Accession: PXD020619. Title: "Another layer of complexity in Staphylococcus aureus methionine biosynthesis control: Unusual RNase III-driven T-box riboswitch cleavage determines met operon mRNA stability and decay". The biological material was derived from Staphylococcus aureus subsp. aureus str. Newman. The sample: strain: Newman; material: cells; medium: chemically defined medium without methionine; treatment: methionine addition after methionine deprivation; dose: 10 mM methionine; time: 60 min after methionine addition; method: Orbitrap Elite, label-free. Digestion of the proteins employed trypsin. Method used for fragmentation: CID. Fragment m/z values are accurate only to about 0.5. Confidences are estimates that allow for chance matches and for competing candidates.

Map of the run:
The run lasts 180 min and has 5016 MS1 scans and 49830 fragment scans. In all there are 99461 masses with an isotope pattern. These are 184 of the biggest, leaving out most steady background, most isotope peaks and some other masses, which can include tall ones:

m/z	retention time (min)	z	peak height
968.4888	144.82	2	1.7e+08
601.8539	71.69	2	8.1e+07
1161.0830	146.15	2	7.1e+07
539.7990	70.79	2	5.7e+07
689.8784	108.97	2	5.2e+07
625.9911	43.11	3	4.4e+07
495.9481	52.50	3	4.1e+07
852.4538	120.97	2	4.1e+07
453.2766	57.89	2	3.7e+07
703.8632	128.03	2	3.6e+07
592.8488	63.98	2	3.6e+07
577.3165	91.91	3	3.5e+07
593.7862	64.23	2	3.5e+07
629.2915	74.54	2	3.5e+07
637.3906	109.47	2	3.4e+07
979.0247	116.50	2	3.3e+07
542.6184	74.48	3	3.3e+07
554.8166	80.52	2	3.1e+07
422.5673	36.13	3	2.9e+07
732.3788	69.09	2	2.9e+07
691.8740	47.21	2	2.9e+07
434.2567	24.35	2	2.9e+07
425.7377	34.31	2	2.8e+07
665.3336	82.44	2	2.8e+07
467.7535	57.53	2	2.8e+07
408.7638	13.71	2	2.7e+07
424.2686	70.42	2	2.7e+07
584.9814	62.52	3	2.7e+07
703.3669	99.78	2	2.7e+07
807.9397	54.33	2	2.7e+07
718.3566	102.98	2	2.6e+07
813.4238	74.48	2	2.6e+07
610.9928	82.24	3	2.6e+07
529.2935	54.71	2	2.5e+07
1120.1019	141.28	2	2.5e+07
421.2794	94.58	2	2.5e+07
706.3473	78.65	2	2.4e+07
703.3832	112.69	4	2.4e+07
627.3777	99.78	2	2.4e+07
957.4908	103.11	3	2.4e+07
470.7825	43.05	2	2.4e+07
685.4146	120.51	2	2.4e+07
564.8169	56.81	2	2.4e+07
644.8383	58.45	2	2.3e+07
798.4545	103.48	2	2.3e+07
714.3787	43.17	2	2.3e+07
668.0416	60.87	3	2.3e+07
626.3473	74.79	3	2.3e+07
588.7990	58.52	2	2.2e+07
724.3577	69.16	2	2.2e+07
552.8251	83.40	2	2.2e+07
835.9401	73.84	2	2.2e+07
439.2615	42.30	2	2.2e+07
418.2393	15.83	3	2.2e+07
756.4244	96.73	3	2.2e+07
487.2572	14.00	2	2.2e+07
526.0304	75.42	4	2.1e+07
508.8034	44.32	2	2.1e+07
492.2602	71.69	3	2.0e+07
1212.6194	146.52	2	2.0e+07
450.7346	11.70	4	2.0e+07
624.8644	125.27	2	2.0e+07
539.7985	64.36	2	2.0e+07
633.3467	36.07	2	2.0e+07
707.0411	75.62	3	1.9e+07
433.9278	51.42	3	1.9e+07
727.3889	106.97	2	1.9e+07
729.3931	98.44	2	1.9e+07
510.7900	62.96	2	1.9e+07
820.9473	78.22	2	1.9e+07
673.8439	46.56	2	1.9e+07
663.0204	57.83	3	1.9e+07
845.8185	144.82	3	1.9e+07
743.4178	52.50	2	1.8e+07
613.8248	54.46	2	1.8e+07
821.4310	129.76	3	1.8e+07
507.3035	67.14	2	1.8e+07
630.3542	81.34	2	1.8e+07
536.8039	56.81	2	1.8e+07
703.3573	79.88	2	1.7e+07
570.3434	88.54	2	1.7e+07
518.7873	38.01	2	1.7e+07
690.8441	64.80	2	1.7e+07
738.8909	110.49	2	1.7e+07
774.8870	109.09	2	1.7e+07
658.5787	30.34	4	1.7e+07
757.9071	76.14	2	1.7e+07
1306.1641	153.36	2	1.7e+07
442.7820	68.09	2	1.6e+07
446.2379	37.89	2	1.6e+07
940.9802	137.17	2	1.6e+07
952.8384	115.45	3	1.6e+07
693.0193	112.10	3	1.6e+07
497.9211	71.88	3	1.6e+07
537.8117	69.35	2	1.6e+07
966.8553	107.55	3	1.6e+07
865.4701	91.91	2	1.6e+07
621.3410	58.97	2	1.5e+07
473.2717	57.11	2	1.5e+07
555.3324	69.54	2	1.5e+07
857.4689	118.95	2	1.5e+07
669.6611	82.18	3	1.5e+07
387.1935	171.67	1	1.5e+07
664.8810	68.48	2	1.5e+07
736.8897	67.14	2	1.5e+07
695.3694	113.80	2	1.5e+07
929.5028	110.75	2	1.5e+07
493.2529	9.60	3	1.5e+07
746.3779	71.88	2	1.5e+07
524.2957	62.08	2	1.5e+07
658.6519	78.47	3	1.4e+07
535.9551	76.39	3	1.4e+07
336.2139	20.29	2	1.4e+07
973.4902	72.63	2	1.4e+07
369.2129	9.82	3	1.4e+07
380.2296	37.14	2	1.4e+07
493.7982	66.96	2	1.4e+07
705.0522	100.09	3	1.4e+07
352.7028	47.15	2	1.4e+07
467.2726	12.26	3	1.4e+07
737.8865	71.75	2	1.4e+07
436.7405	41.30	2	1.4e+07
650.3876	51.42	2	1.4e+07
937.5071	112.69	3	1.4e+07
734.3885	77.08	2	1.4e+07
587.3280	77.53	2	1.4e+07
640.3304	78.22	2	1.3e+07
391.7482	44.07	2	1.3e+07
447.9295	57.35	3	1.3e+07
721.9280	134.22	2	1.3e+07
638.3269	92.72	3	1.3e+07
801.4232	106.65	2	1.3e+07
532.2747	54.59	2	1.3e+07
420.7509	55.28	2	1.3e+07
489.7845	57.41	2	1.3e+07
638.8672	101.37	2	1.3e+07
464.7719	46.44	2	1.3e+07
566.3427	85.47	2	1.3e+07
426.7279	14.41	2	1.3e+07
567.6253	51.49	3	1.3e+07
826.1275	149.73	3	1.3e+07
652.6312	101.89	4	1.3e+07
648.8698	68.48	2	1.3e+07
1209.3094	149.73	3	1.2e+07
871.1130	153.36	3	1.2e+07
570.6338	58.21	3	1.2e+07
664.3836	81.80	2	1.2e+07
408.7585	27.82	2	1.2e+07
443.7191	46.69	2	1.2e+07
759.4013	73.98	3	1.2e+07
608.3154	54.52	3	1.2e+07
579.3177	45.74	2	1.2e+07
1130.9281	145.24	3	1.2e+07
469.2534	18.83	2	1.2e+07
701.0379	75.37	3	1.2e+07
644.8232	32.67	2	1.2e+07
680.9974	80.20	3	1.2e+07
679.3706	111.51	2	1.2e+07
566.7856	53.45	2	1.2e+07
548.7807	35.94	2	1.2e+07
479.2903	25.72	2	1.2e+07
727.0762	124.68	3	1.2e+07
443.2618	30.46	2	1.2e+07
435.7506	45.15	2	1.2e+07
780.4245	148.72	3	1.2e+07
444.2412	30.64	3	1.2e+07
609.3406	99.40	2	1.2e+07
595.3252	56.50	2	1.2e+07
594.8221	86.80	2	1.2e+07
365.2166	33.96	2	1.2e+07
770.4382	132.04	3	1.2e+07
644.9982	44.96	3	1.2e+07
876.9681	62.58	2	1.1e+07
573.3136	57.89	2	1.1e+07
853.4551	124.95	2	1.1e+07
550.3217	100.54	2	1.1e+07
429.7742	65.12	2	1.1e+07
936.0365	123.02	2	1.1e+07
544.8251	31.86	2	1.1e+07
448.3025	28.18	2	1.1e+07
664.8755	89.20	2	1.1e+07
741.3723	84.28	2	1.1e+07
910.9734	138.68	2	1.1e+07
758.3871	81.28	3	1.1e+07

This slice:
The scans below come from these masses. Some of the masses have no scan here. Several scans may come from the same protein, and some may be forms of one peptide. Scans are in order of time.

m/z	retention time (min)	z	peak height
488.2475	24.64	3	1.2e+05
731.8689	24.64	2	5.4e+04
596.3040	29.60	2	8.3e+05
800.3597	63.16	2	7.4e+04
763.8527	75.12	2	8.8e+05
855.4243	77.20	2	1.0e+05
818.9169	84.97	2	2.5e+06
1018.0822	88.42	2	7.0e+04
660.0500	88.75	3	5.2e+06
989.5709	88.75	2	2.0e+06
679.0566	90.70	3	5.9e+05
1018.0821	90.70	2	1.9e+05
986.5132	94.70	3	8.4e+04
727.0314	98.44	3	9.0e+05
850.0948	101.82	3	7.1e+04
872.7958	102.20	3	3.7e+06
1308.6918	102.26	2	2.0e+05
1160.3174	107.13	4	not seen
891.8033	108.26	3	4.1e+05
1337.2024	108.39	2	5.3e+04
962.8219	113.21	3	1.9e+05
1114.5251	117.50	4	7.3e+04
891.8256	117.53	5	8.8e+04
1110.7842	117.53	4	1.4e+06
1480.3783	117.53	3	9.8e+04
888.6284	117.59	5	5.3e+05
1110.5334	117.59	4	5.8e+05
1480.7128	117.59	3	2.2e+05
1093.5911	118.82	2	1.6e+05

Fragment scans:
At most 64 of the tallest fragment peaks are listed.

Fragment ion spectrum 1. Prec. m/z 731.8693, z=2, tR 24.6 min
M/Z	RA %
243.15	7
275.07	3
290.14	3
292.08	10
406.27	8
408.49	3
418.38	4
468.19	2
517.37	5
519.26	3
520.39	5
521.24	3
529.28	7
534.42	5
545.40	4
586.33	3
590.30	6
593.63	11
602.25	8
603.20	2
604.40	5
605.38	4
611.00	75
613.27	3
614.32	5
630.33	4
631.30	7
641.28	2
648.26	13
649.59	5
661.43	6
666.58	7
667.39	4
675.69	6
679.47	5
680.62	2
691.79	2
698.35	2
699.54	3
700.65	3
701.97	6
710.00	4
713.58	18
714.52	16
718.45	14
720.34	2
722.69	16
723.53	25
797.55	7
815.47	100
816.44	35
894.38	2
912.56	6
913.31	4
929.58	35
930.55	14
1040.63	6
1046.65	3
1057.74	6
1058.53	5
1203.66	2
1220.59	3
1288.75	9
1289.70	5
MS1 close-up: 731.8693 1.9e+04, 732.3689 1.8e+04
First choice: LEYQNPGGSVKDR (99%)
Peak assignments:
- 290.14: y2
- 418.38: y3
- 604.40: y5
- 661.43: y6
- 718.45: y7
- 815.47: y8
- 929.58: y9
- 1057.74: y10
- 1220.59: y11
- 611.00: y11++
- 243.15: b2
- 406.27: b3
- 534.42: b4
- 648.26: b5
- 1288.75: b12
- 586.33: y5-H2O
- 797.55: y8-H2O
- 912.56: y9-NH3
- 1040.63: y10-NH3
- 1203.66: y11-NH3
- 630.33: b5-H2O
- 631.30: b5-NH3
- 722.69: p-H2O++
- 816.44: y8 isotope
- 930.55: y9 isotope
- 1289.70: b12 isotope

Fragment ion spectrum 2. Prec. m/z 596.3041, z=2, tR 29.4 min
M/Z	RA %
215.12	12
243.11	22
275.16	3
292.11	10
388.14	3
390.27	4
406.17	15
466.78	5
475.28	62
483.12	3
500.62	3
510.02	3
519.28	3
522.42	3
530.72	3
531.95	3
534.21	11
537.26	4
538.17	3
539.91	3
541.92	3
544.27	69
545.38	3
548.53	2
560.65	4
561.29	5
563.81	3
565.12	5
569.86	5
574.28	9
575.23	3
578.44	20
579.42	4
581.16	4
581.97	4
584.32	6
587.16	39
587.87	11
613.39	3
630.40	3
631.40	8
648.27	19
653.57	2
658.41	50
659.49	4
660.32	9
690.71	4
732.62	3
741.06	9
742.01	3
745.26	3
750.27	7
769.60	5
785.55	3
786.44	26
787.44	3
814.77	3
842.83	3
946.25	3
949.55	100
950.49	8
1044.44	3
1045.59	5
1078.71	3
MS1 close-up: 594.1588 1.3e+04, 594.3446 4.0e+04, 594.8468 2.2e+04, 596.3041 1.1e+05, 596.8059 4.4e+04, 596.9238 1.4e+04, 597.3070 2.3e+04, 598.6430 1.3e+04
Against scan 1, this peptide measures about 271.13 Da lighter. Shared peaks include that scan's b2, b3, b4 and b5. Shifted by that mass: scan 1's y6 to 390.27 (y4 here), y8 to 544.27 (y6 here), y9 to 658.41 (y7 here), y10 to 786.44 (y8 here), y11 to 949.55 (y9 here).
First choice: LEYQNPGGSVK (99%)
Peak assignments:
- 390.27: y4
- 544.27: y6
- 658.41: y7
- 786.44: y8
- 949.55: y9
- 475.28: y9++
- 243.11: b2
- 406.17: b3
- 534.21: b4
- 648.27: b5
- 745.26: b6
- 1045.59: b10
- 388.14: b3-H2O
- 215.12: a2
- 587.16: p-H2O++
- 545.38: y6 isotope
- 659.49: y7 isotope
- 787.44: y8 isotope
- 950.49: y9 isotope

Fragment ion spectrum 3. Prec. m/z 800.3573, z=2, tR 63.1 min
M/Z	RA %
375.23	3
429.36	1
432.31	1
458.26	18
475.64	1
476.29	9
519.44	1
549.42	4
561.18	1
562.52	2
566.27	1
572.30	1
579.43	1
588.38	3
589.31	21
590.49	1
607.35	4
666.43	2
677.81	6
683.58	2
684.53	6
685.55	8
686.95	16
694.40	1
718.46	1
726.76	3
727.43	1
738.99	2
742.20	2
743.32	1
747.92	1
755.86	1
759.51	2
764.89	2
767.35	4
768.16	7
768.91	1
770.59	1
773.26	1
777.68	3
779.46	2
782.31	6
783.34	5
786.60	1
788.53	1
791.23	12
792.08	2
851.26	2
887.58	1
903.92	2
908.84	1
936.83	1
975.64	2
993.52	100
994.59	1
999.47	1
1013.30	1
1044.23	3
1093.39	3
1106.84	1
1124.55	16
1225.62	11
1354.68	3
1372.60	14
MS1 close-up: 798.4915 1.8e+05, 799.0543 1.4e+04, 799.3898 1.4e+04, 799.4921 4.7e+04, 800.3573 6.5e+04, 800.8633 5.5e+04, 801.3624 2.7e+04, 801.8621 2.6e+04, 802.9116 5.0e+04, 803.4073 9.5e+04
First choice: (+57.02)-AVFTMPETM(+15.99)SQER (55%)
Peak assignments:
- 666.43: y5
- 767.35: y6
- 993.52: y8
- 1124.55: y9
- 1225.62: y10
- 1372.60: y11
- 686.95: y11++
- 375.23: b3
- 476.29: b4
- 607.35: b5
- 1354.68: y11-H2O
- 677.81: y11-H2O++
- 458.26: b4-H2O
- 589.31: b5-H2O
- 791.23: p-H2O++
- 590.49: b5-H2O isotope
- 994.59: y8 isotope

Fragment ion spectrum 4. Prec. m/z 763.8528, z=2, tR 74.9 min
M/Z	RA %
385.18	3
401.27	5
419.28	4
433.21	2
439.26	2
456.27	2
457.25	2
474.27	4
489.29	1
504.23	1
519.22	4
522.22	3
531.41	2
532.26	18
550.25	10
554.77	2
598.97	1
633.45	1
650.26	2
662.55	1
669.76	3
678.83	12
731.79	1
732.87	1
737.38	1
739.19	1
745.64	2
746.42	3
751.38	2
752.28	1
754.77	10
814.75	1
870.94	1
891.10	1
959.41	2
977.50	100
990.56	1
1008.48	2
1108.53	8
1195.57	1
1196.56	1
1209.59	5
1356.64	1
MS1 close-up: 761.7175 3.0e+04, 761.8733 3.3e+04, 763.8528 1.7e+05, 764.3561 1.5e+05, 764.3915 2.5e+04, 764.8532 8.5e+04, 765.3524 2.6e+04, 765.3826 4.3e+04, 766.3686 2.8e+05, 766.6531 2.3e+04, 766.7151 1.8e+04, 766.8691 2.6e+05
First choice: AVFTMPETMSQER (99%)
Peak assignments:
- 519.22: y4
- 650.26: y5
- 751.38: y6
- 977.50: y8
- 1108.53: y9
- 1209.59: y10
- 678.83: y11++
- 419.28: b4
- 550.25: b5
- 1008.48: b9
- 669.76: y11-H2O++
- 401.27: b4-H2O
- 532.26: b5-H2O
- 522.22: a5
- 754.77: p-H2O++
- 752.28: y6 isotope

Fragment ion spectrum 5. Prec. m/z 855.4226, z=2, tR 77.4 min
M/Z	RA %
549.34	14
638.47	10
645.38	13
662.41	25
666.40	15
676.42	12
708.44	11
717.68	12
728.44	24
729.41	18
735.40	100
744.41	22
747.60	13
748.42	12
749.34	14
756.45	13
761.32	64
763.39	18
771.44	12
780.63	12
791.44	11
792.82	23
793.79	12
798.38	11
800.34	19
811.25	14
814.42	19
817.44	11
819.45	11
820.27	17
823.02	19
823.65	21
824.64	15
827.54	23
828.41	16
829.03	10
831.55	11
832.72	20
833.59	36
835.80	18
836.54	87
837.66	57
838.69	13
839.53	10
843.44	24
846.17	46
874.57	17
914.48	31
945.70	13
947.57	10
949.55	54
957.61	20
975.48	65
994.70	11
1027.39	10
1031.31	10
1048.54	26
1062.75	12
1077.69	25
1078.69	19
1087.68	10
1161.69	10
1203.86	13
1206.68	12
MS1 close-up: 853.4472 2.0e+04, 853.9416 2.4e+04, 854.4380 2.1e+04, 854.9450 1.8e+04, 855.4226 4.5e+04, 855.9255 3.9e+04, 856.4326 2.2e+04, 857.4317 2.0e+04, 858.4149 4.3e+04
First choice: (+57.02)-AYGAELVLTPGSEAM(+15.99)K (45%); (+57.02)-AYGAELVLTP(+15.99)GSEAMK (25%)
Peak assignments, taking the likeliest candidate:
- 638.47: y6
- 735.40: y7
- 836.54: y8
- 949.55: y9
- 1048.54: y10
- 1161.69: y11
- 791.44: y15++
- 549.34: b5
- 662.41: b6
- 761.32: b7
- 874.57: b8
- 975.48: b9
- 819.45: y8-NH3
- 957.61: b9-H2O
- 846.17: p-H2O++
- 837.66: y8 isotope

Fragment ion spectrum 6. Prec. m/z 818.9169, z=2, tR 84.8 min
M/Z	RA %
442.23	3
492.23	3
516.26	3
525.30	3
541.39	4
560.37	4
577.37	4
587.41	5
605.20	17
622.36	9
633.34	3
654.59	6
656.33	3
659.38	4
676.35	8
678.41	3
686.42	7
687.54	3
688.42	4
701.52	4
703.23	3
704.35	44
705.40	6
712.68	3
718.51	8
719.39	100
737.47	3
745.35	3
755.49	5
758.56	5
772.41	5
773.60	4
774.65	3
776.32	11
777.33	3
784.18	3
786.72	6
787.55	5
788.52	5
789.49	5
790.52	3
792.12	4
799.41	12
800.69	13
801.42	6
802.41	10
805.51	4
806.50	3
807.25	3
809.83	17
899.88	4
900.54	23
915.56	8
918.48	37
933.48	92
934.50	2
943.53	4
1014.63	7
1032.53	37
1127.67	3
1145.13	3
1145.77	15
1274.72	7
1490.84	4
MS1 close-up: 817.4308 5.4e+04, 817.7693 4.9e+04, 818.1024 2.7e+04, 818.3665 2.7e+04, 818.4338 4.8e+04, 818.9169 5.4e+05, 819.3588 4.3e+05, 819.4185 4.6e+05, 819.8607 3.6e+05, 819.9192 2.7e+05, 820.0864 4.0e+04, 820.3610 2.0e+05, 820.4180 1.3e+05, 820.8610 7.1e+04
First choice: AYGAELVLTPGSEAMK (99%)
Peak assignments:
- 622.36: y6
- 719.39: y7
- 933.48: y9
- 1032.53: y10
- 1145.77: y11
- 1274.72: y12
- 492.23: b5
- 704.35: b7
- 918.48: b9
- 1490.84: b15
- 802.41: y8-H2O
- 915.56: y9-H2O
- 1014.63: y10-H2O
- 1127.67: y11-H2O
- 587.41: b6-H2O
- 686.42: b7-H2O
- 799.41: b8-H2O
- 900.54: b9-H2O
- 577.37: a6
- 676.35: a7
- 605.20: b6 or y6-NH3
- 809.83: p-H2O++
- 687.54: b7-H2O isotope
- 705.40: b7 isotope
- 934.50: y9 isotope

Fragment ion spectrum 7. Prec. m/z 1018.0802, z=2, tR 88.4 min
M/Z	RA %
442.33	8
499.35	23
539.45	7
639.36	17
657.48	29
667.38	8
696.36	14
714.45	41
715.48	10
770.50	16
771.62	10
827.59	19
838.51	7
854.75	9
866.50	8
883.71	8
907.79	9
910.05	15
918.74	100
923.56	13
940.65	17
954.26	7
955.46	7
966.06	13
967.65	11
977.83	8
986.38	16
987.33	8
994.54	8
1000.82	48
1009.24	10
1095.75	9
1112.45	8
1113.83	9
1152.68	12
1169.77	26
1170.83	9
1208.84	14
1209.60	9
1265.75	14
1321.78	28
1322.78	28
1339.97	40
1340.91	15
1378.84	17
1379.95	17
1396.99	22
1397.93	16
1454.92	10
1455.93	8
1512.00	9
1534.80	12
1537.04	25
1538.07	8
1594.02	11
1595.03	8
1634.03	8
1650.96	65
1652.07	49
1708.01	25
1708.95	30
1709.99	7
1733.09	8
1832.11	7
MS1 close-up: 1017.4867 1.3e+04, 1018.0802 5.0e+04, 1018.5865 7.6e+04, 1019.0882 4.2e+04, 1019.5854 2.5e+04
First choice: unidentified

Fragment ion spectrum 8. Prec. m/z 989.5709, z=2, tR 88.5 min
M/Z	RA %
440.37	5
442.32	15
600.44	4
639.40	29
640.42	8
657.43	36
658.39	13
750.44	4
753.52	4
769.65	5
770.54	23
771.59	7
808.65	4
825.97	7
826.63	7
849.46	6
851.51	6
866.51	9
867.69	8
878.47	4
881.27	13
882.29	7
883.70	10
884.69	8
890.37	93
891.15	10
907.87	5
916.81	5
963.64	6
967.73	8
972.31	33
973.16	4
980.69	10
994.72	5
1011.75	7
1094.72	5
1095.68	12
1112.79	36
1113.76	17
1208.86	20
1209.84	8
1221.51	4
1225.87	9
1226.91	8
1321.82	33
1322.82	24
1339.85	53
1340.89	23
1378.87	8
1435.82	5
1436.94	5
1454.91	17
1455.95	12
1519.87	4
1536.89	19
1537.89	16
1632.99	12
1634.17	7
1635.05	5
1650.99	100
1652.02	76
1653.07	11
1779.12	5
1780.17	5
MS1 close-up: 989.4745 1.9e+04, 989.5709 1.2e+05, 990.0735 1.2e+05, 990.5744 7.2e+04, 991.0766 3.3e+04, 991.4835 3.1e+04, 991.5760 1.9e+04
First choice: AQKPVDNITQIIGGTPVVK (99%)
Peak assignments:
- 442.32: y4
- 600.44: y6
- 657.43: y7
- 770.54: y8
- 883.70: y9
- 1011.75: y10
- 1112.79: y11
- 1225.87: y12
- 1339.85: y13
- 1454.91: y14
- 1650.99: y16
- 825.97: y16++
- 1779.12: y17
- 890.37: y17++
- 639.40: b6
- 866.51: b8
- 967.73: b9
- 1095.68: b10
- 1321.82: b12
- 1378.87: b13
- 1435.82: b14
- 1536.89: b15
- 994.72: y10-NH3
- 1094.72: y11-H2O
- 1436.94: y14-H2O
- 1632.99: y16-H2O
- 881.27: y17-H2O++
- 849.46: b8-NH3
- 1519.87: b15-NH3
- 1208.86: b11 or y12-NH3
- 980.69: p-H2O++
- 658.39: y7 isotope
- 771.59: y8 isotope
- 1113.76: y11 isotope
- 1226.91: y12 isotope
- 1340.89: y13 isotope
- 1455.95: y14 isotope
- 1537.89: b15 isotope
- 1634.17: y16-H2O isotope
- 1652.02: y16 isotope
- 1780.17: y17 isotope

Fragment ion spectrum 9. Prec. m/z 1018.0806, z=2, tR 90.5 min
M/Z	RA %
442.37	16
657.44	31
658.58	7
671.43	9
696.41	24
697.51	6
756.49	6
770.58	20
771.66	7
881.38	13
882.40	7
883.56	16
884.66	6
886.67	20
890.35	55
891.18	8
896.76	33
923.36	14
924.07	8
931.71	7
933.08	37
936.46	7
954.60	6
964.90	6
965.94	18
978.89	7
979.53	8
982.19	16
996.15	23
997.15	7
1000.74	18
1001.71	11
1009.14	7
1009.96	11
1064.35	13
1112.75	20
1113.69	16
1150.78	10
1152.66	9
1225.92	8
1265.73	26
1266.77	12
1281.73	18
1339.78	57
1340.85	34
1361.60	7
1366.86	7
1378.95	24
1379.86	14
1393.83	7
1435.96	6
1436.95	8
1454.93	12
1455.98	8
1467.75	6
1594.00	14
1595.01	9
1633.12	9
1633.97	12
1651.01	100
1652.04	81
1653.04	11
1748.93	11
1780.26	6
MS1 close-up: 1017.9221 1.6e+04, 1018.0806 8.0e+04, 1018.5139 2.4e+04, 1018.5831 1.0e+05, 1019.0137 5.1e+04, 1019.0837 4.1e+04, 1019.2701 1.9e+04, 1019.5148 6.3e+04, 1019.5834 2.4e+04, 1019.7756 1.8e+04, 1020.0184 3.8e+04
Relative to scan 8, this peptide measures about 57.02 Da heavier. The peaks in common include scan 8's y8, y9, y11, y12, y13, y14, y16 and y17++. Moved by the same mass: that scan's b6 to 696.41, b10 to 1152.66, b12 to 1378.95, b13 to 1435.96, b15 to 1594.00.
First choice: (+57.02)-AQKPVDNITQIIGGTPVVK (70%)
Peak assignments:
- 442.37: y4
- 657.44: y7
- 770.58: y8
- 883.56: y9
- 1112.75: y11
- 1225.92: y12
- 1339.78: y13
- 1454.93: y14
- 1651.01: y16
- 890.35: y17++
- 696.41: b6
- 1152.66: b10
- 1265.73: b11
- 1378.95: b12
- 1435.96: b13
- 1594.00: b15
- 1436.95: y14-H2O
- 1633.97: y16-NH3
- 1009.14: p-H2O++
- 1009.96: p-NH3++
- 658.58: y7 isotope
- 697.51: b6 isotope
- 771.66: y8 isotope
- 884.66: y9 isotope
- 1113.69: y11 isotope
- 1266.77: b11 isotope
- 1340.85: y13 isotope
- 1379.86: b12 isotope
- 1455.98: y14 isotope
- 1595.01: b15 isotope
- 1652.04: y16 isotope

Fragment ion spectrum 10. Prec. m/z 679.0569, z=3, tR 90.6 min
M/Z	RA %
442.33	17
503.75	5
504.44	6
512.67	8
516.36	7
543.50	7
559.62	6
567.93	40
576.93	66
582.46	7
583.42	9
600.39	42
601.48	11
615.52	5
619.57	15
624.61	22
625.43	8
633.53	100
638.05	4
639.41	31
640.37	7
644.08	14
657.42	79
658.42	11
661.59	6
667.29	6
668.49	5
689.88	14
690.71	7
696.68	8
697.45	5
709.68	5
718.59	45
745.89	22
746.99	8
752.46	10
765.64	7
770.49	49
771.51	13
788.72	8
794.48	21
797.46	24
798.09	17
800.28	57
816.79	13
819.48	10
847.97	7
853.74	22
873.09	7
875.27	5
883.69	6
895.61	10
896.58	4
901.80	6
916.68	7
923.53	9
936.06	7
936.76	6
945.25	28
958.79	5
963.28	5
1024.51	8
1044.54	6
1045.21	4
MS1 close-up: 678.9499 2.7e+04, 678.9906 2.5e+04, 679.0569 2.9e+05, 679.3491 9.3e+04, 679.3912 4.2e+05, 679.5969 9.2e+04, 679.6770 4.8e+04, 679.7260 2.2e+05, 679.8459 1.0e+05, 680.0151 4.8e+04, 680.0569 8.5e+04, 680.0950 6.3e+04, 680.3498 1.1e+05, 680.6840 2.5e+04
First choice: (+57.02)-AQKPVDNITQIIGGTPVVK (45%); AQK(+57.02)PVDNITQIIGGTPVVK (10%); AQKPVD(+57.02)NITQIIGGTPVVK (5%)
Peak assignments, taking the likeliest candidate:
- 543.50: y5
- 600.39: y6
- 657.42: y7
- 770.49: y8
- 883.69: y9
- 923.53: b8
- 1024.51: b9
- 576.93: b10++
- 633.53: b11++
- 689.88: b12++
- 718.59: b13++
- 797.46: b15++
- 582.46: y6-H2O
- 583.42: y6-NH3
- 752.46: y8-H2O
- 567.93: b10-H2O++
- 442.33: y4 or y9++
- 895.61: b17++ or a8
- 945.25: b18++ or y18-H2O++
- 601.48: y6 isotope
- 658.42: y7 isotope
- 771.51: y8 isotope

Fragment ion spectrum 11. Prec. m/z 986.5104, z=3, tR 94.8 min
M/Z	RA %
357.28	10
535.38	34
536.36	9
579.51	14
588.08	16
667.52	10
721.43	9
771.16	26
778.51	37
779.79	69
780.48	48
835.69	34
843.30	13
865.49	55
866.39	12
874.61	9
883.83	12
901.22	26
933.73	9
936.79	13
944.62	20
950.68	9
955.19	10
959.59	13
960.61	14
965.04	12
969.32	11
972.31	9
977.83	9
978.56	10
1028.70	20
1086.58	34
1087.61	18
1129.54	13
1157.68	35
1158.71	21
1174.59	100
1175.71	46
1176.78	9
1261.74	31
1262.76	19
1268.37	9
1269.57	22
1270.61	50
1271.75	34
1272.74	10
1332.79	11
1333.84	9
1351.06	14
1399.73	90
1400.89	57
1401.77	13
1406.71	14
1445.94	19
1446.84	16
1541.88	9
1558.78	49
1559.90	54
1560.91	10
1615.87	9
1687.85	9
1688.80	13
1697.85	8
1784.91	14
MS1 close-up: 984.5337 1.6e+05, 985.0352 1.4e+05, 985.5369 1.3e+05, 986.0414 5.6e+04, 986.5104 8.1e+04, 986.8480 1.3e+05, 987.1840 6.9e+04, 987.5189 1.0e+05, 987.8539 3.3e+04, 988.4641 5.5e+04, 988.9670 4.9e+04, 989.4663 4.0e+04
First choice: KEYPNIEIVAIEPEASPVLSGGEPGPHK (99%)
Peak assignments:
- 535.38: y5
- 721.43: y7
- 778.51: y8
- 865.49: y9
- 978.56: y10
- 1174.59: y12
- 588.08: y12++
- 1261.74: y13
- 1332.79: y14
- 1558.78: y16
- 779.79: y16++
- 1687.85: y17
- 936.79: y19++
- 1269.57: y25++
- 1351.06: y26++
- 874.61: b7
- 1086.58: b9
- 1157.68: b10
- 579.51: b10++
- 1270.61: b11
- 1399.73: b12
- 960.61: y10-H2O
- 771.16: y16-H2O++
- 959.59: a8
- 901.22: y18++ or y26+++
- 536.36: y5 isotope
- 866.39: y9 isotope
- 1087.61: b9 isotope
- 1158.71: b10 isotope
- 1175.71: y12 isotope
- 1262.76: y13 isotope
- 1271.75: b11 isotope
- 1333.84: y14 isotope
- 1400.89: b12 isotope
- 1559.90: y16 isotope

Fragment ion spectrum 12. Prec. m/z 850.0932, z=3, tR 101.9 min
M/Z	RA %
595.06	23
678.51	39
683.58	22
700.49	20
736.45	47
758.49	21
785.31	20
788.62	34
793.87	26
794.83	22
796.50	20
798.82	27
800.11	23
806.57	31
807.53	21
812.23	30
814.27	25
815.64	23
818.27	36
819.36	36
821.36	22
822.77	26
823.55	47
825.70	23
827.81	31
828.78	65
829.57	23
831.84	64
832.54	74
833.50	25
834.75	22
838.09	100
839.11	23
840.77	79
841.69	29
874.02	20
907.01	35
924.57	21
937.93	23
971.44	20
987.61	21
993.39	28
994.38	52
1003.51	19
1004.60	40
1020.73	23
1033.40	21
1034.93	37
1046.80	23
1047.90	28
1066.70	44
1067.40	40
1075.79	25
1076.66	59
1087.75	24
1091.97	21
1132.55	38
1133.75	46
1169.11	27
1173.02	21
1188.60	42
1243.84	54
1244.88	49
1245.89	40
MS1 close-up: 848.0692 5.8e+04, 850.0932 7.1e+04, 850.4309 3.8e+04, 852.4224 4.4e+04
First choice: NPANPEVHELTTGPELLQQFEGK (99%)
Peak assignments:
- 736.45: y6
- 1188.60: y10
- 595.06: y10++
- 1076.66: y19++
- 1133.75: y20++
- 1169.11: y21++
- 793.87: b15++
- 907.01: b17++
- 1034.93: b19++
- 1173.02: b21++
- 971.44: b9-NH3 or b18++

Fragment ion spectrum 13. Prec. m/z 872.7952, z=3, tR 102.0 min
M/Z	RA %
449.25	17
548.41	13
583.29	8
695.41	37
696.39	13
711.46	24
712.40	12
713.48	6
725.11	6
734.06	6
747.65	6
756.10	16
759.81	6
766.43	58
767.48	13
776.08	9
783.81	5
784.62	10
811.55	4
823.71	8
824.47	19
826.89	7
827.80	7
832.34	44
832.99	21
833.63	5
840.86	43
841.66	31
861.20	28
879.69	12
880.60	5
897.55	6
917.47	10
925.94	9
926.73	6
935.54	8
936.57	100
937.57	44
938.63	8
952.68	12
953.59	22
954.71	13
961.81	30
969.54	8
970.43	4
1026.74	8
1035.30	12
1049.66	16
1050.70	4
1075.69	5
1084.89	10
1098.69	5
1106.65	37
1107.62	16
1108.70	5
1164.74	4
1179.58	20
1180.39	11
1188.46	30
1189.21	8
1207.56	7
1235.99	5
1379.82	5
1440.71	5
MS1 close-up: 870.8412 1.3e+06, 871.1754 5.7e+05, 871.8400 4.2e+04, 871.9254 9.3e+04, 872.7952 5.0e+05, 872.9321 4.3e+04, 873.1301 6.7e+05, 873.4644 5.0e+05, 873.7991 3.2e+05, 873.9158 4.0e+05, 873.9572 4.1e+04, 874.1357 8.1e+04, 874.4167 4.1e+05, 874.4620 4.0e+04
First choice: IKPGDTIVEPTSGNTGIGLAFVC(+57.02)AAK (99%)
Peak assignments:
- 449.25: y4
- 548.41: y5
- 695.41: y6
- 766.43: y7
- 936.57: y9
- 1049.66: y10
- 1106.65: y11
- 1207.56: y12
- 832.34: y17++
- 1188.46: y24++
- 824.47: b8
- 953.59: b9
- 756.10: b15++
- 784.62: b16++
- 840.86: b17++
- 925.94: b19++
- 961.81: b20++
- 1035.30: b21++
- 1084.89: b22++
- 1164.74: b23++
- 1235.99: b25++
- 935.54: b9-H2O
- 952.68: b20-H2O++
- 1075.69: b22-H2O++
- 696.39: y6 isotope
- 767.48: y7 isotope
- 937.57: y9 isotope
- 954.71: b9 isotope
- 1107.62: y11 isotope

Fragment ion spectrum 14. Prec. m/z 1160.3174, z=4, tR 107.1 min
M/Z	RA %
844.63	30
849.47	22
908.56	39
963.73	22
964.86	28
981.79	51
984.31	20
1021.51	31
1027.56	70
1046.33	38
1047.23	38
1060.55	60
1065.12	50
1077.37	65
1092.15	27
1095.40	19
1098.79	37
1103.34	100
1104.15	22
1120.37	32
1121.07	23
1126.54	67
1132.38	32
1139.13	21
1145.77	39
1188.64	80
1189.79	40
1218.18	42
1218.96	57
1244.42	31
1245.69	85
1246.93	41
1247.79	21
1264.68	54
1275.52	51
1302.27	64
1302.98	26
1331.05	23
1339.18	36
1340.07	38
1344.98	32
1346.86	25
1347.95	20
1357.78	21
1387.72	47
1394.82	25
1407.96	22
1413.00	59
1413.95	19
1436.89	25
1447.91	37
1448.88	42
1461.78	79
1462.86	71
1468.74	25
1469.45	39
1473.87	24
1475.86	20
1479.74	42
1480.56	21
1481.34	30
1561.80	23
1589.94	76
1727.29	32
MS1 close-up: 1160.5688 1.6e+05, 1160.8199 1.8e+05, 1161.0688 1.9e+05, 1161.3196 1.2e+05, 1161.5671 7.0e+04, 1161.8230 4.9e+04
First choice: AKELKEEHGYFEPQQFENPANPEVHELTTGPELLQQFEGK (90%)
Peak assignments:
- 849.47: y7
- 1188.64: y10
- 1245.69: y11
- 1346.86: y12
- 1447.91: y13
- 963.73: y17++
- 1339.18: y24++
- 1413.00: y25++
- 1727.29: y30++
- 1461.78: b12
- 981.79: b16++
- 1244.42: b21++
- 1103.34: b18++ or y29+++
- 1189.79: y10 isotope
- 1347.95: y12 isotope
- 1448.88: y13 isotope
- 1462.86: b12 isotope

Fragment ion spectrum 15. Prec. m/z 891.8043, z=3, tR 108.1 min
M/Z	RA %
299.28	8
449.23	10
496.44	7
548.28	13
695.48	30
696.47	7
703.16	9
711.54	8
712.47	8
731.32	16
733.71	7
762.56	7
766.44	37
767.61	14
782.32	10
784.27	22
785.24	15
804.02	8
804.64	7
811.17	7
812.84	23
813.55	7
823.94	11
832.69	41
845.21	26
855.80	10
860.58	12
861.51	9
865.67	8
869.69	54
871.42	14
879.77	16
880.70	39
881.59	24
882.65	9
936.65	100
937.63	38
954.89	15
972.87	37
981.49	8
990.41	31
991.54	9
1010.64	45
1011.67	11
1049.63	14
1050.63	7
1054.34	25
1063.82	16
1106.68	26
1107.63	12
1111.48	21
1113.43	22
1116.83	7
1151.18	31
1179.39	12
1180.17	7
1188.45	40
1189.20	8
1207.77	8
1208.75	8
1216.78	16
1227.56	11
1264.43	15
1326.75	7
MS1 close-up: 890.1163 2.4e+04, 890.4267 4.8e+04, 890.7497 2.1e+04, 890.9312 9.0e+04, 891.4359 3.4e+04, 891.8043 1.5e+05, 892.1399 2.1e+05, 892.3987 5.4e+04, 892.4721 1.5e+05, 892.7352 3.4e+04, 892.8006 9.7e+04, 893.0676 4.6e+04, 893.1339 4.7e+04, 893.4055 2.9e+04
First choice: (+57.02)-IKPGDTIVEPTSGNTGIGLAFVC(+57.02)AAK (45%); IK(+57.02)PGDTIVEPTSGNTGIGLAFVC(+57.02)AAK (15%)
Peak assignments, taking the likeliest candidate:
- 449.23: y4
- 548.28: y5
- 695.48: y6
- 766.44: y7
- 936.65: y9
- 1049.63: y10
- 1106.68: y11
- 1207.77: y12
- 832.69: y17++
- 1111.48: y22++
- 1188.45: y24++
- 299.28: b2
- 1010.64: b9
- 1208.75: b11
- 812.84: b16++
- 869.69: b17++
- 954.89: b19++
- 990.41: b20++
- 1063.82: b21++
- 1113.43: b22++
- 1264.43: b25++
- 1179.39: y24-H2O++
- 804.02: b16-H2O++
- 860.58: b17-H2O++
- 784.27: y16++ or b15++
- 696.47: y6 isotope
- 767.61: y7 isotope
- 937.63: y9 isotope
- 1011.67: b9 isotope
- 1050.63: y10 isotope

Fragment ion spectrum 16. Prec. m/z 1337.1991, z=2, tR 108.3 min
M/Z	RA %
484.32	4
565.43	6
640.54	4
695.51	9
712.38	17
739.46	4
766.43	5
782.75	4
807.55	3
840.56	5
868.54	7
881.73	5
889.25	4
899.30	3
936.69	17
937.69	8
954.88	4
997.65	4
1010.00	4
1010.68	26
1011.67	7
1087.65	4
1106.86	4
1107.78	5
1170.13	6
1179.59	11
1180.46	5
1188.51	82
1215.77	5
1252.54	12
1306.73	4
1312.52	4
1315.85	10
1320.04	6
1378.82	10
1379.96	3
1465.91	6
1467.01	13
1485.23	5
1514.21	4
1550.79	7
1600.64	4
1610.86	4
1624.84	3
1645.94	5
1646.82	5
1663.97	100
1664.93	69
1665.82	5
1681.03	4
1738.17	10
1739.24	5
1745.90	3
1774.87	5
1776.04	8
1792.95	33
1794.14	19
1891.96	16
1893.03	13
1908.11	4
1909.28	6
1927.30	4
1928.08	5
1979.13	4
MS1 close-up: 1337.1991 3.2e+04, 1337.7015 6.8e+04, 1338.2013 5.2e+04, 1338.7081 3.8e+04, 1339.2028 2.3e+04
Against scan 13, this peptide measures about 57.02 Da heavier. Shared peaks include that scan's y6, y7, y9, y11 and y24++. Shifted by that mass: scan 13's b8 to 881.73, b9 to 1010.68.
First choice: (+57.02)-IKPGDTIVEPTSGNTGIGLAFVC(+57.02)AAK (65%); IK(+57.02)PGDTIVEPTSGNTGIGLAFVC(+57.02)AAK (15%)
Peak assignments, taking the likeliest candidate:
- 695.51: y6
- 766.43: y7
- 936.69: y9
- 1106.86: y11
- 1378.82: y14
- 1465.91: y15
- 1663.97: y17
- 1792.95: y18
- 1891.96: y19
- 1188.51: y24++
- 1252.54: y25++
- 782.75: b7
- 881.73: b8
- 1010.68: b9
- 1107.78: b10
- 1467.01: b14
- 1624.84: b16
- 1738.17: b17
- 1908.11: b19
- 1979.13: b20
- 1645.94: y17-H2O
- 1774.87: y18-H2O
- 1776.04: y18-NH3
- 1550.79: b15-NH3
- 937.69: y9 isotope
- 1011.67: b9 isotope
- 1379.96: y14 isotope
- 1646.82: y17-H2O isotope
- 1664.93: y17 isotope
- 1739.24: b17 isotope
- 1794.14: y18 isotope
- 1893.03: y19 isotope

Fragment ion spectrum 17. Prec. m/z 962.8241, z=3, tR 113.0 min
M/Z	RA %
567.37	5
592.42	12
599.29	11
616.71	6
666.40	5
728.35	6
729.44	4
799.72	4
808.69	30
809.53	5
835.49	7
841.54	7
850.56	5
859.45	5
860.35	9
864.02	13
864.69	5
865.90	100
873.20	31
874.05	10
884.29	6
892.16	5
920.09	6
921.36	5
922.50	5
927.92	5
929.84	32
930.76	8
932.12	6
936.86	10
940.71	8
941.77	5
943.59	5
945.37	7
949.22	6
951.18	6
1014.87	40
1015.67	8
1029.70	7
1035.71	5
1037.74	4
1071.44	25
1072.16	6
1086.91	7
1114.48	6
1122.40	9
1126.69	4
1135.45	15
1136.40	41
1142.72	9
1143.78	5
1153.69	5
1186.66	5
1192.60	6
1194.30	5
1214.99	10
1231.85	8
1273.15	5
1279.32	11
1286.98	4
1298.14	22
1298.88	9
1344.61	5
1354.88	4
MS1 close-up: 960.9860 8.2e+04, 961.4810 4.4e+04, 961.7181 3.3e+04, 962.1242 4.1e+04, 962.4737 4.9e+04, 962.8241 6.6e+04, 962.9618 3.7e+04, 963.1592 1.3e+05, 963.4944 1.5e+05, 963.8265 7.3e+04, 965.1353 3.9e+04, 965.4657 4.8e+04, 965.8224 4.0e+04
First choice: EYPNIEIVAIEPEASPVLSGGEPGPH(+57.02)K (60%)
Peak assignments:
- 592.42: y5
- 835.49: y8
- 922.50: y9
- 1035.71: y10
- 1231.85: y12
- 808.69: y16++
- 873.20: y17++
- 929.84: y18++
- 1014.87: y20++
- 1071.44: y21++
- 1135.45: y22++
- 1298.14: y25++
- 865.90: y25+++
- 859.45: b7
- 1029.70: b9
- 1142.72: b10
- 864.02: y17-H2O++
- 599.29: b5-H2O
- 841.54: b7-H2O
- 1143.78: b10 isotope

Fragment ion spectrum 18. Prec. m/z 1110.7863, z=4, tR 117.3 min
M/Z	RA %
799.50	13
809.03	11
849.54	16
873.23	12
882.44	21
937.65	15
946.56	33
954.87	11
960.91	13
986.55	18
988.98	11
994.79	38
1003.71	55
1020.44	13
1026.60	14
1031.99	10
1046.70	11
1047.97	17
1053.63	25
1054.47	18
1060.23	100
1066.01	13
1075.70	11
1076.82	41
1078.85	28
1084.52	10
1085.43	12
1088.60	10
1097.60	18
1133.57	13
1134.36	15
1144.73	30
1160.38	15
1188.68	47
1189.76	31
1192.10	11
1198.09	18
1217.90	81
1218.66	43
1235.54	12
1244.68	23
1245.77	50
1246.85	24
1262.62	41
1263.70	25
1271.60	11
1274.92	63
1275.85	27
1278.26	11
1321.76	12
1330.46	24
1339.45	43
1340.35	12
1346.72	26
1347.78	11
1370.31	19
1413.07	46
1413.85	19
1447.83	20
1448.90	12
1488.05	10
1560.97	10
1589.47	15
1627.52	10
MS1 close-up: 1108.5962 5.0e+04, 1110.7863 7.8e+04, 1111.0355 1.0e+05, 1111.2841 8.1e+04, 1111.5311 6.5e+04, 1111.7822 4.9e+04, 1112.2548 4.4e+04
First choice: ELKEEHGYFEPQQFENPANPEVHELTTGPELLQQFEGK via the M+1 peak (70%); ELKEEHGYFEPQQFENPAN(+0.98)PEVHELTTGPELLQQFEGK (5%)
Peak assignments, taking the likeliest candidate:
- 849.54: y7
- 1188.68: y10
- 1245.77: y11
- 1346.72: y12
- 1447.83: y13
- 1560.97: y14
- 1076.82: y19++
- 1217.90: y22++
- 1274.92: y23++
- 1339.45: y24++
- 1060.23: y28+++
- 986.55: b8
- 1133.57: b9
- 1262.62: b10
- 946.56: b15++
- 1003.71: b16++
- 1144.73: b19++
- 1413.07: y25++ or b36+++
- 1189.76: y10 isotope
- 1246.85: y11 isotope
- 1263.70: b10 isotope
- 1347.78: y12 isotope
- 1448.90: y13 isotope

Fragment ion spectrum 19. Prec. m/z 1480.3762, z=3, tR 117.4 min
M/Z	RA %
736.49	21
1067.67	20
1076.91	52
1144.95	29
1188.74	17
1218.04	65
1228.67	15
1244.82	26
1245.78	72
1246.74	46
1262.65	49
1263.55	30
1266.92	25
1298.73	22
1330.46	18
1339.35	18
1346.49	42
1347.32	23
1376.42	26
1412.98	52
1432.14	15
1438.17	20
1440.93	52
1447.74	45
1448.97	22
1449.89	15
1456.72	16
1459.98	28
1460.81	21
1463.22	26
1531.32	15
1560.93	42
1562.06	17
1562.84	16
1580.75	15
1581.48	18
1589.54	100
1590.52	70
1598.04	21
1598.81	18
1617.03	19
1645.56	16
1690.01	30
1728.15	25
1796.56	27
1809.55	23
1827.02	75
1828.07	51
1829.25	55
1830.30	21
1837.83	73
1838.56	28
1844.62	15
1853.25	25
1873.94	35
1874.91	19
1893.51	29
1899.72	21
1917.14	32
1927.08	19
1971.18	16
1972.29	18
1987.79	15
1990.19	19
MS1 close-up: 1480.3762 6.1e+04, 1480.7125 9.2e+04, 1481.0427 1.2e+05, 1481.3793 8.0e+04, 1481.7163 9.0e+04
Relative to scan 14, this peptide measures about 199.13 Da lighter. The peaks in common include scan 14's y10, y11, y12, y13, y24++ and y25++. Moved by the same mass, divided by the ion's charge: scan 14's b12 to 1262.65 (b10 here), b21++ to 1144.95 (b19++ here).
First choice: ELKEEHGYFEPQQFENPANPEVHELTTGPELLQQFEGK (90%)
Peak assignments:
- 736.49: y6
- 1188.74: y10
- 1245.78: y11
- 1346.49: y12
- 1447.74: y13
- 1560.93: y14
- 1690.01: y15
- 1827.02: y16
- 1076.91: y19++
- 1218.04: y22++
- 1339.35: y24++
- 1412.98: y25++
- 1589.54: y28++
- 1837.83: y32++
- 1262.65: b10
- 1144.95: b19++
- 1598.04: b27++
- 1228.67: y11-NH3
- 1067.67: y19-H2O++
- 1330.46: y24-H2O++
- 1873.94: b15-H2O
- 1246.74: y11 isotope
- 1263.55: b10 isotope
- 1347.32: y12 isotope
- 1562.06: y14 isotope
- 1828.07: y16 isotope

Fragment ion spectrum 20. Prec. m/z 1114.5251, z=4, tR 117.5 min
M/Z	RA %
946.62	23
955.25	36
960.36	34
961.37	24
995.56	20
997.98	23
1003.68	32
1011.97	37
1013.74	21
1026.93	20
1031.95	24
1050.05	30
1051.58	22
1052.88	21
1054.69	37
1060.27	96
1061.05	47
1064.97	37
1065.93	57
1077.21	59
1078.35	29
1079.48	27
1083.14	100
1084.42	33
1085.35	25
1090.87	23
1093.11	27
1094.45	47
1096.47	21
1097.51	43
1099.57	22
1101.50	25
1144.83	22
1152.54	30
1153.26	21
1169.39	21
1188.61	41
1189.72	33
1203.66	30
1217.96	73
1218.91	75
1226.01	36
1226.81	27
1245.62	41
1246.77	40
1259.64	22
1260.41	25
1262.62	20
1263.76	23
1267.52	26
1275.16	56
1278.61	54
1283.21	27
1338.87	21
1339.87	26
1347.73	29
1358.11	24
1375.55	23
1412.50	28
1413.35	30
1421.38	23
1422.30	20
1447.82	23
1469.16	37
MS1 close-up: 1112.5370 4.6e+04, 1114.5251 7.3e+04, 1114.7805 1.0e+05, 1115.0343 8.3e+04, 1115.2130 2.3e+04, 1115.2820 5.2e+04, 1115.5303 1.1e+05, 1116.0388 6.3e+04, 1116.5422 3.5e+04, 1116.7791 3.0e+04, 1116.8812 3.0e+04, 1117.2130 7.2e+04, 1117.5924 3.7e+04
First choice: unidentified

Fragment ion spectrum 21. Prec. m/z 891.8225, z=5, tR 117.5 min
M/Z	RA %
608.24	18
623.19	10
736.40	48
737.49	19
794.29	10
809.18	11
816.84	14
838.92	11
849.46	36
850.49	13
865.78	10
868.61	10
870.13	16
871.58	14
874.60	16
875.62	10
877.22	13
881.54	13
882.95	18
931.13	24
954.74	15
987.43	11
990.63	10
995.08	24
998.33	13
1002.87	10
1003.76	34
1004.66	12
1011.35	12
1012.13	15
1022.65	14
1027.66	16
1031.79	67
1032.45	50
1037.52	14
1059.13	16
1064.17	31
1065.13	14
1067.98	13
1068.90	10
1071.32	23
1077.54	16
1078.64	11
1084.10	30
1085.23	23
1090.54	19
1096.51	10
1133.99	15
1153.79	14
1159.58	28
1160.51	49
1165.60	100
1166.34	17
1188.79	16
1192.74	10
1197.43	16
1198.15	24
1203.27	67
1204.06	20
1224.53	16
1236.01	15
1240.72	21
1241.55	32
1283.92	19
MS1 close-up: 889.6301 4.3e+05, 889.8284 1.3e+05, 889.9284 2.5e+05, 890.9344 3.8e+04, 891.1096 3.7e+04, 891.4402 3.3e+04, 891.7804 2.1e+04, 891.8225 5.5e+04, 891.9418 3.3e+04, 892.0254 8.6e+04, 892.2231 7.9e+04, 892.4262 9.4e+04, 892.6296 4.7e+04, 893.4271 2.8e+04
First choice: no reliable match

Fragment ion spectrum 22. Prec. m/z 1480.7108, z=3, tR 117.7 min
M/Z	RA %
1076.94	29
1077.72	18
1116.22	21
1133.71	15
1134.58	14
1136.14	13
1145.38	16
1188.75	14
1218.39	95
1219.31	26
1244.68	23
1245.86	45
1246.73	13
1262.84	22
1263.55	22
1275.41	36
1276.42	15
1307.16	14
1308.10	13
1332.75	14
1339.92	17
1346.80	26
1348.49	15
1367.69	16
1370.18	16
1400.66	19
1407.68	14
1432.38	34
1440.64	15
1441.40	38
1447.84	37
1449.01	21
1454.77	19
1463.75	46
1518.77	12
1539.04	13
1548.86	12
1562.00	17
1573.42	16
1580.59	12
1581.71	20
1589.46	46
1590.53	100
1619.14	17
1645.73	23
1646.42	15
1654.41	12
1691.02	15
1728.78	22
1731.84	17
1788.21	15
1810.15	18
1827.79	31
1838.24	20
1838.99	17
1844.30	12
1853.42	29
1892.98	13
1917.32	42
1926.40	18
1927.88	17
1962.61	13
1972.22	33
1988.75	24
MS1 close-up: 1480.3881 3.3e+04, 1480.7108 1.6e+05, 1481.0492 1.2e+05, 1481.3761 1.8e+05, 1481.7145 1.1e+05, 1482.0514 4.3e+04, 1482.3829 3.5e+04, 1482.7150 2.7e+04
First choice: ELKEEHGYFEPQQFENPAN(+0.98)PEVHELTTGPELLQQFEGK (45%)
Peak assignments:
- 1188.75: y10
- 1245.86: y11
- 1346.80: y12
- 1447.84: y13
- 1076.94: y19++
- 1218.39: y22++
- 1275.41: y23++
- 1339.92: y24++
- 1654.41: y29++
- 1838.24: y32++
- 1133.71: b9
- 1262.84: b10
- 1145.38: b19++
- 1440.64: b24++
- 1917.32: b33++
- 1244.68: b10-H2O
- 1539.04: b26-H2O++
- 1972.22: b34-H2O++
- 1589.46: b27-H2O++ or y28++
- 1246.73: y11 isotope
- 1449.01: y13 isotope

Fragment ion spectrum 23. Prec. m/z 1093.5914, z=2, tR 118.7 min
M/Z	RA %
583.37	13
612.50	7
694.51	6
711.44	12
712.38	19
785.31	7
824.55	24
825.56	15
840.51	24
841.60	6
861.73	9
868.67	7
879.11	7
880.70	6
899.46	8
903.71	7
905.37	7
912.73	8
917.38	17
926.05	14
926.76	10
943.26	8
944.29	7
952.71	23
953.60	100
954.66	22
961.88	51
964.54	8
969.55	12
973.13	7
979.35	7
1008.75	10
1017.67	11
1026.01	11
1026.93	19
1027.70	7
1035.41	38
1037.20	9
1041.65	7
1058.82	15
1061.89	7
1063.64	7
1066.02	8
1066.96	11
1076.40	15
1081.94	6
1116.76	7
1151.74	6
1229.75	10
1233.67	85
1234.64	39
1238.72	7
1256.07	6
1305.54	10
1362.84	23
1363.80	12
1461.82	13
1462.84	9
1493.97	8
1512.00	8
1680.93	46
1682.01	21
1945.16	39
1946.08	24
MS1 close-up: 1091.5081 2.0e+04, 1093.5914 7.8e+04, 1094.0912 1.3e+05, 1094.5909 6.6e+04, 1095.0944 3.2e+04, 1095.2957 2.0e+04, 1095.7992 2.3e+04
Against scan 13, the neutral mass is about 430.20 Da lighter. Recurring here: scan 13's b8, b9, b19++ and b20++.
First choice: IKPGDTIVEPTSGNTGIGLAFV (99%)
Peak assignments:
- 1233.67: y13
- 1362.84: y14
- 1461.82: y15
- 1945.16: y20
- 1037.20: y21++
- 612.50: b6
- 824.55: b8
- 953.60: b9
- 1151.74: b11
- 1238.72: b12
- 1680.93: b17
- 926.05: b19++
- 961.88: b20++
- 1017.67: y11-H2O
- 1035.41: y11 or b21++
- 825.56: b8 isotope
- 954.66: b9 isotope
- 1234.64: y13 isotope
- 1363.80: y14 isotope
- 1462.84: y15 isotope
- 1682.01: b17 isotope
- 1946.08: y20 isotope

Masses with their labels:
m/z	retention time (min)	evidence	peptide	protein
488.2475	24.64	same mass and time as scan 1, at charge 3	LEYQNPGGSVKDR	cysK
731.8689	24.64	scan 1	LEYQNPGGSVKDR	cysK
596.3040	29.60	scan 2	LEYQNPGGSVK	cysK
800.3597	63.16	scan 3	(+57.02)-AVFTMPETM(+15.99)SQER (uncertain)	cysK, if the peptide is right
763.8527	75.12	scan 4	AVFTMPETMSQER	cysK
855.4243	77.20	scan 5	(+57.02)-AYGAELVLTPGSEAM(+15.99)K (only a guess)	cysK, if the peptide is right
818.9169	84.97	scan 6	AYGAELVLTPGSEAMK	cysK
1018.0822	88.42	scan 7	not assigned	-
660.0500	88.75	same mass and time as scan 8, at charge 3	AQKPVDNITQIIGGTPVVK	cysK
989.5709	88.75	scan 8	AQKPVDNITQIIGGTPVVK	cysK
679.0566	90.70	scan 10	(+57.02)-AQKPVDNITQIIGGTPVVK (only a guess)	cysK, if the peptide is right
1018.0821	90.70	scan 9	(+57.02)-AQKPVDNITQIIGGTPVVK (uncertain)	cysK, if the peptide is right
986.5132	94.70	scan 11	KEYPNIEIVAIEPEASPVLSGGEPGPHK	cysK
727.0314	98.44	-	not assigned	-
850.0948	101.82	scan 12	NPANPEVHELTTGPELLQQFEGK	cysK
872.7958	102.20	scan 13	IKPGDTIVEPTSGNTGIGLAFVC(+57.02)AAK	cysK
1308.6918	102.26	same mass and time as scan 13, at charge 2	IKPGDTIVEPTSGNTGIGLAFVC(+57.02)AAK	cysK
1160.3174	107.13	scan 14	AKELKEEHGYFEPQQFENPANPEVHELTTGPELLQQFEGK	cysK
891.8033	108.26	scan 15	(+57.02)-IKPGDTIVEPTSGNTGIGLAFVC(+57.02)AAK (only a guess)	cysK, if the peptide is right
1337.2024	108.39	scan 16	(+57.02)-IKPGDTIVEPTSGNTGIGLAFVC(+57.02)AAK (uncertain)	cysK, if the peptide is right
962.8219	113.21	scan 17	EYPNIEIVAIEPEASPVLSGGEPGPH(+57.02)K (uncertain)	cysK, if the peptide is right
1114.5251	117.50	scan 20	not assigned	-
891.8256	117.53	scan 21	not assigned	-
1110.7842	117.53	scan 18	ELKEEHGYFEPQQFENPANPEVHELTTGPELLQQFEGK via the M+1 peak (uncertain)	cysK, if the peptide is right
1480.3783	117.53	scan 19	ELKEEHGYFEPQQFENPANPEVHELTTGPELLQQFEGK	cysK
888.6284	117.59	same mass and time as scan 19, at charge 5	ELKEEHGYFEPQQFENPANPEVHELTTGPELLQQFEGK	cysK
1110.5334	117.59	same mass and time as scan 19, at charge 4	ELKEEHGYFEPQQFENPANPEVHELTTGPELLQQFEGK	cysK
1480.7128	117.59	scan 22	ELKEEHGYFEPQQFENPAN(+0.98)PEVHELTTGPELLQQFEGK (only a guess)	cysK, if the peptide is right
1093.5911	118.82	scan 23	IKPGDTIVEPTSGNTGIGLAFV	cysK

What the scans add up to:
- Scans 1, 2, 4, 6, 8, 11, 12, 13, 14, 19 and 23: 11 peptides of Cysteine synthase (cysK, P63870). These scans cover residues 2-20, 36-48, 63-88, 92-104, 110-125, 131-170 and 194-221 of its 310 residues. Scans 3, 5, 9, 10, 15, 16, 17, 18 and 22 may belong here too.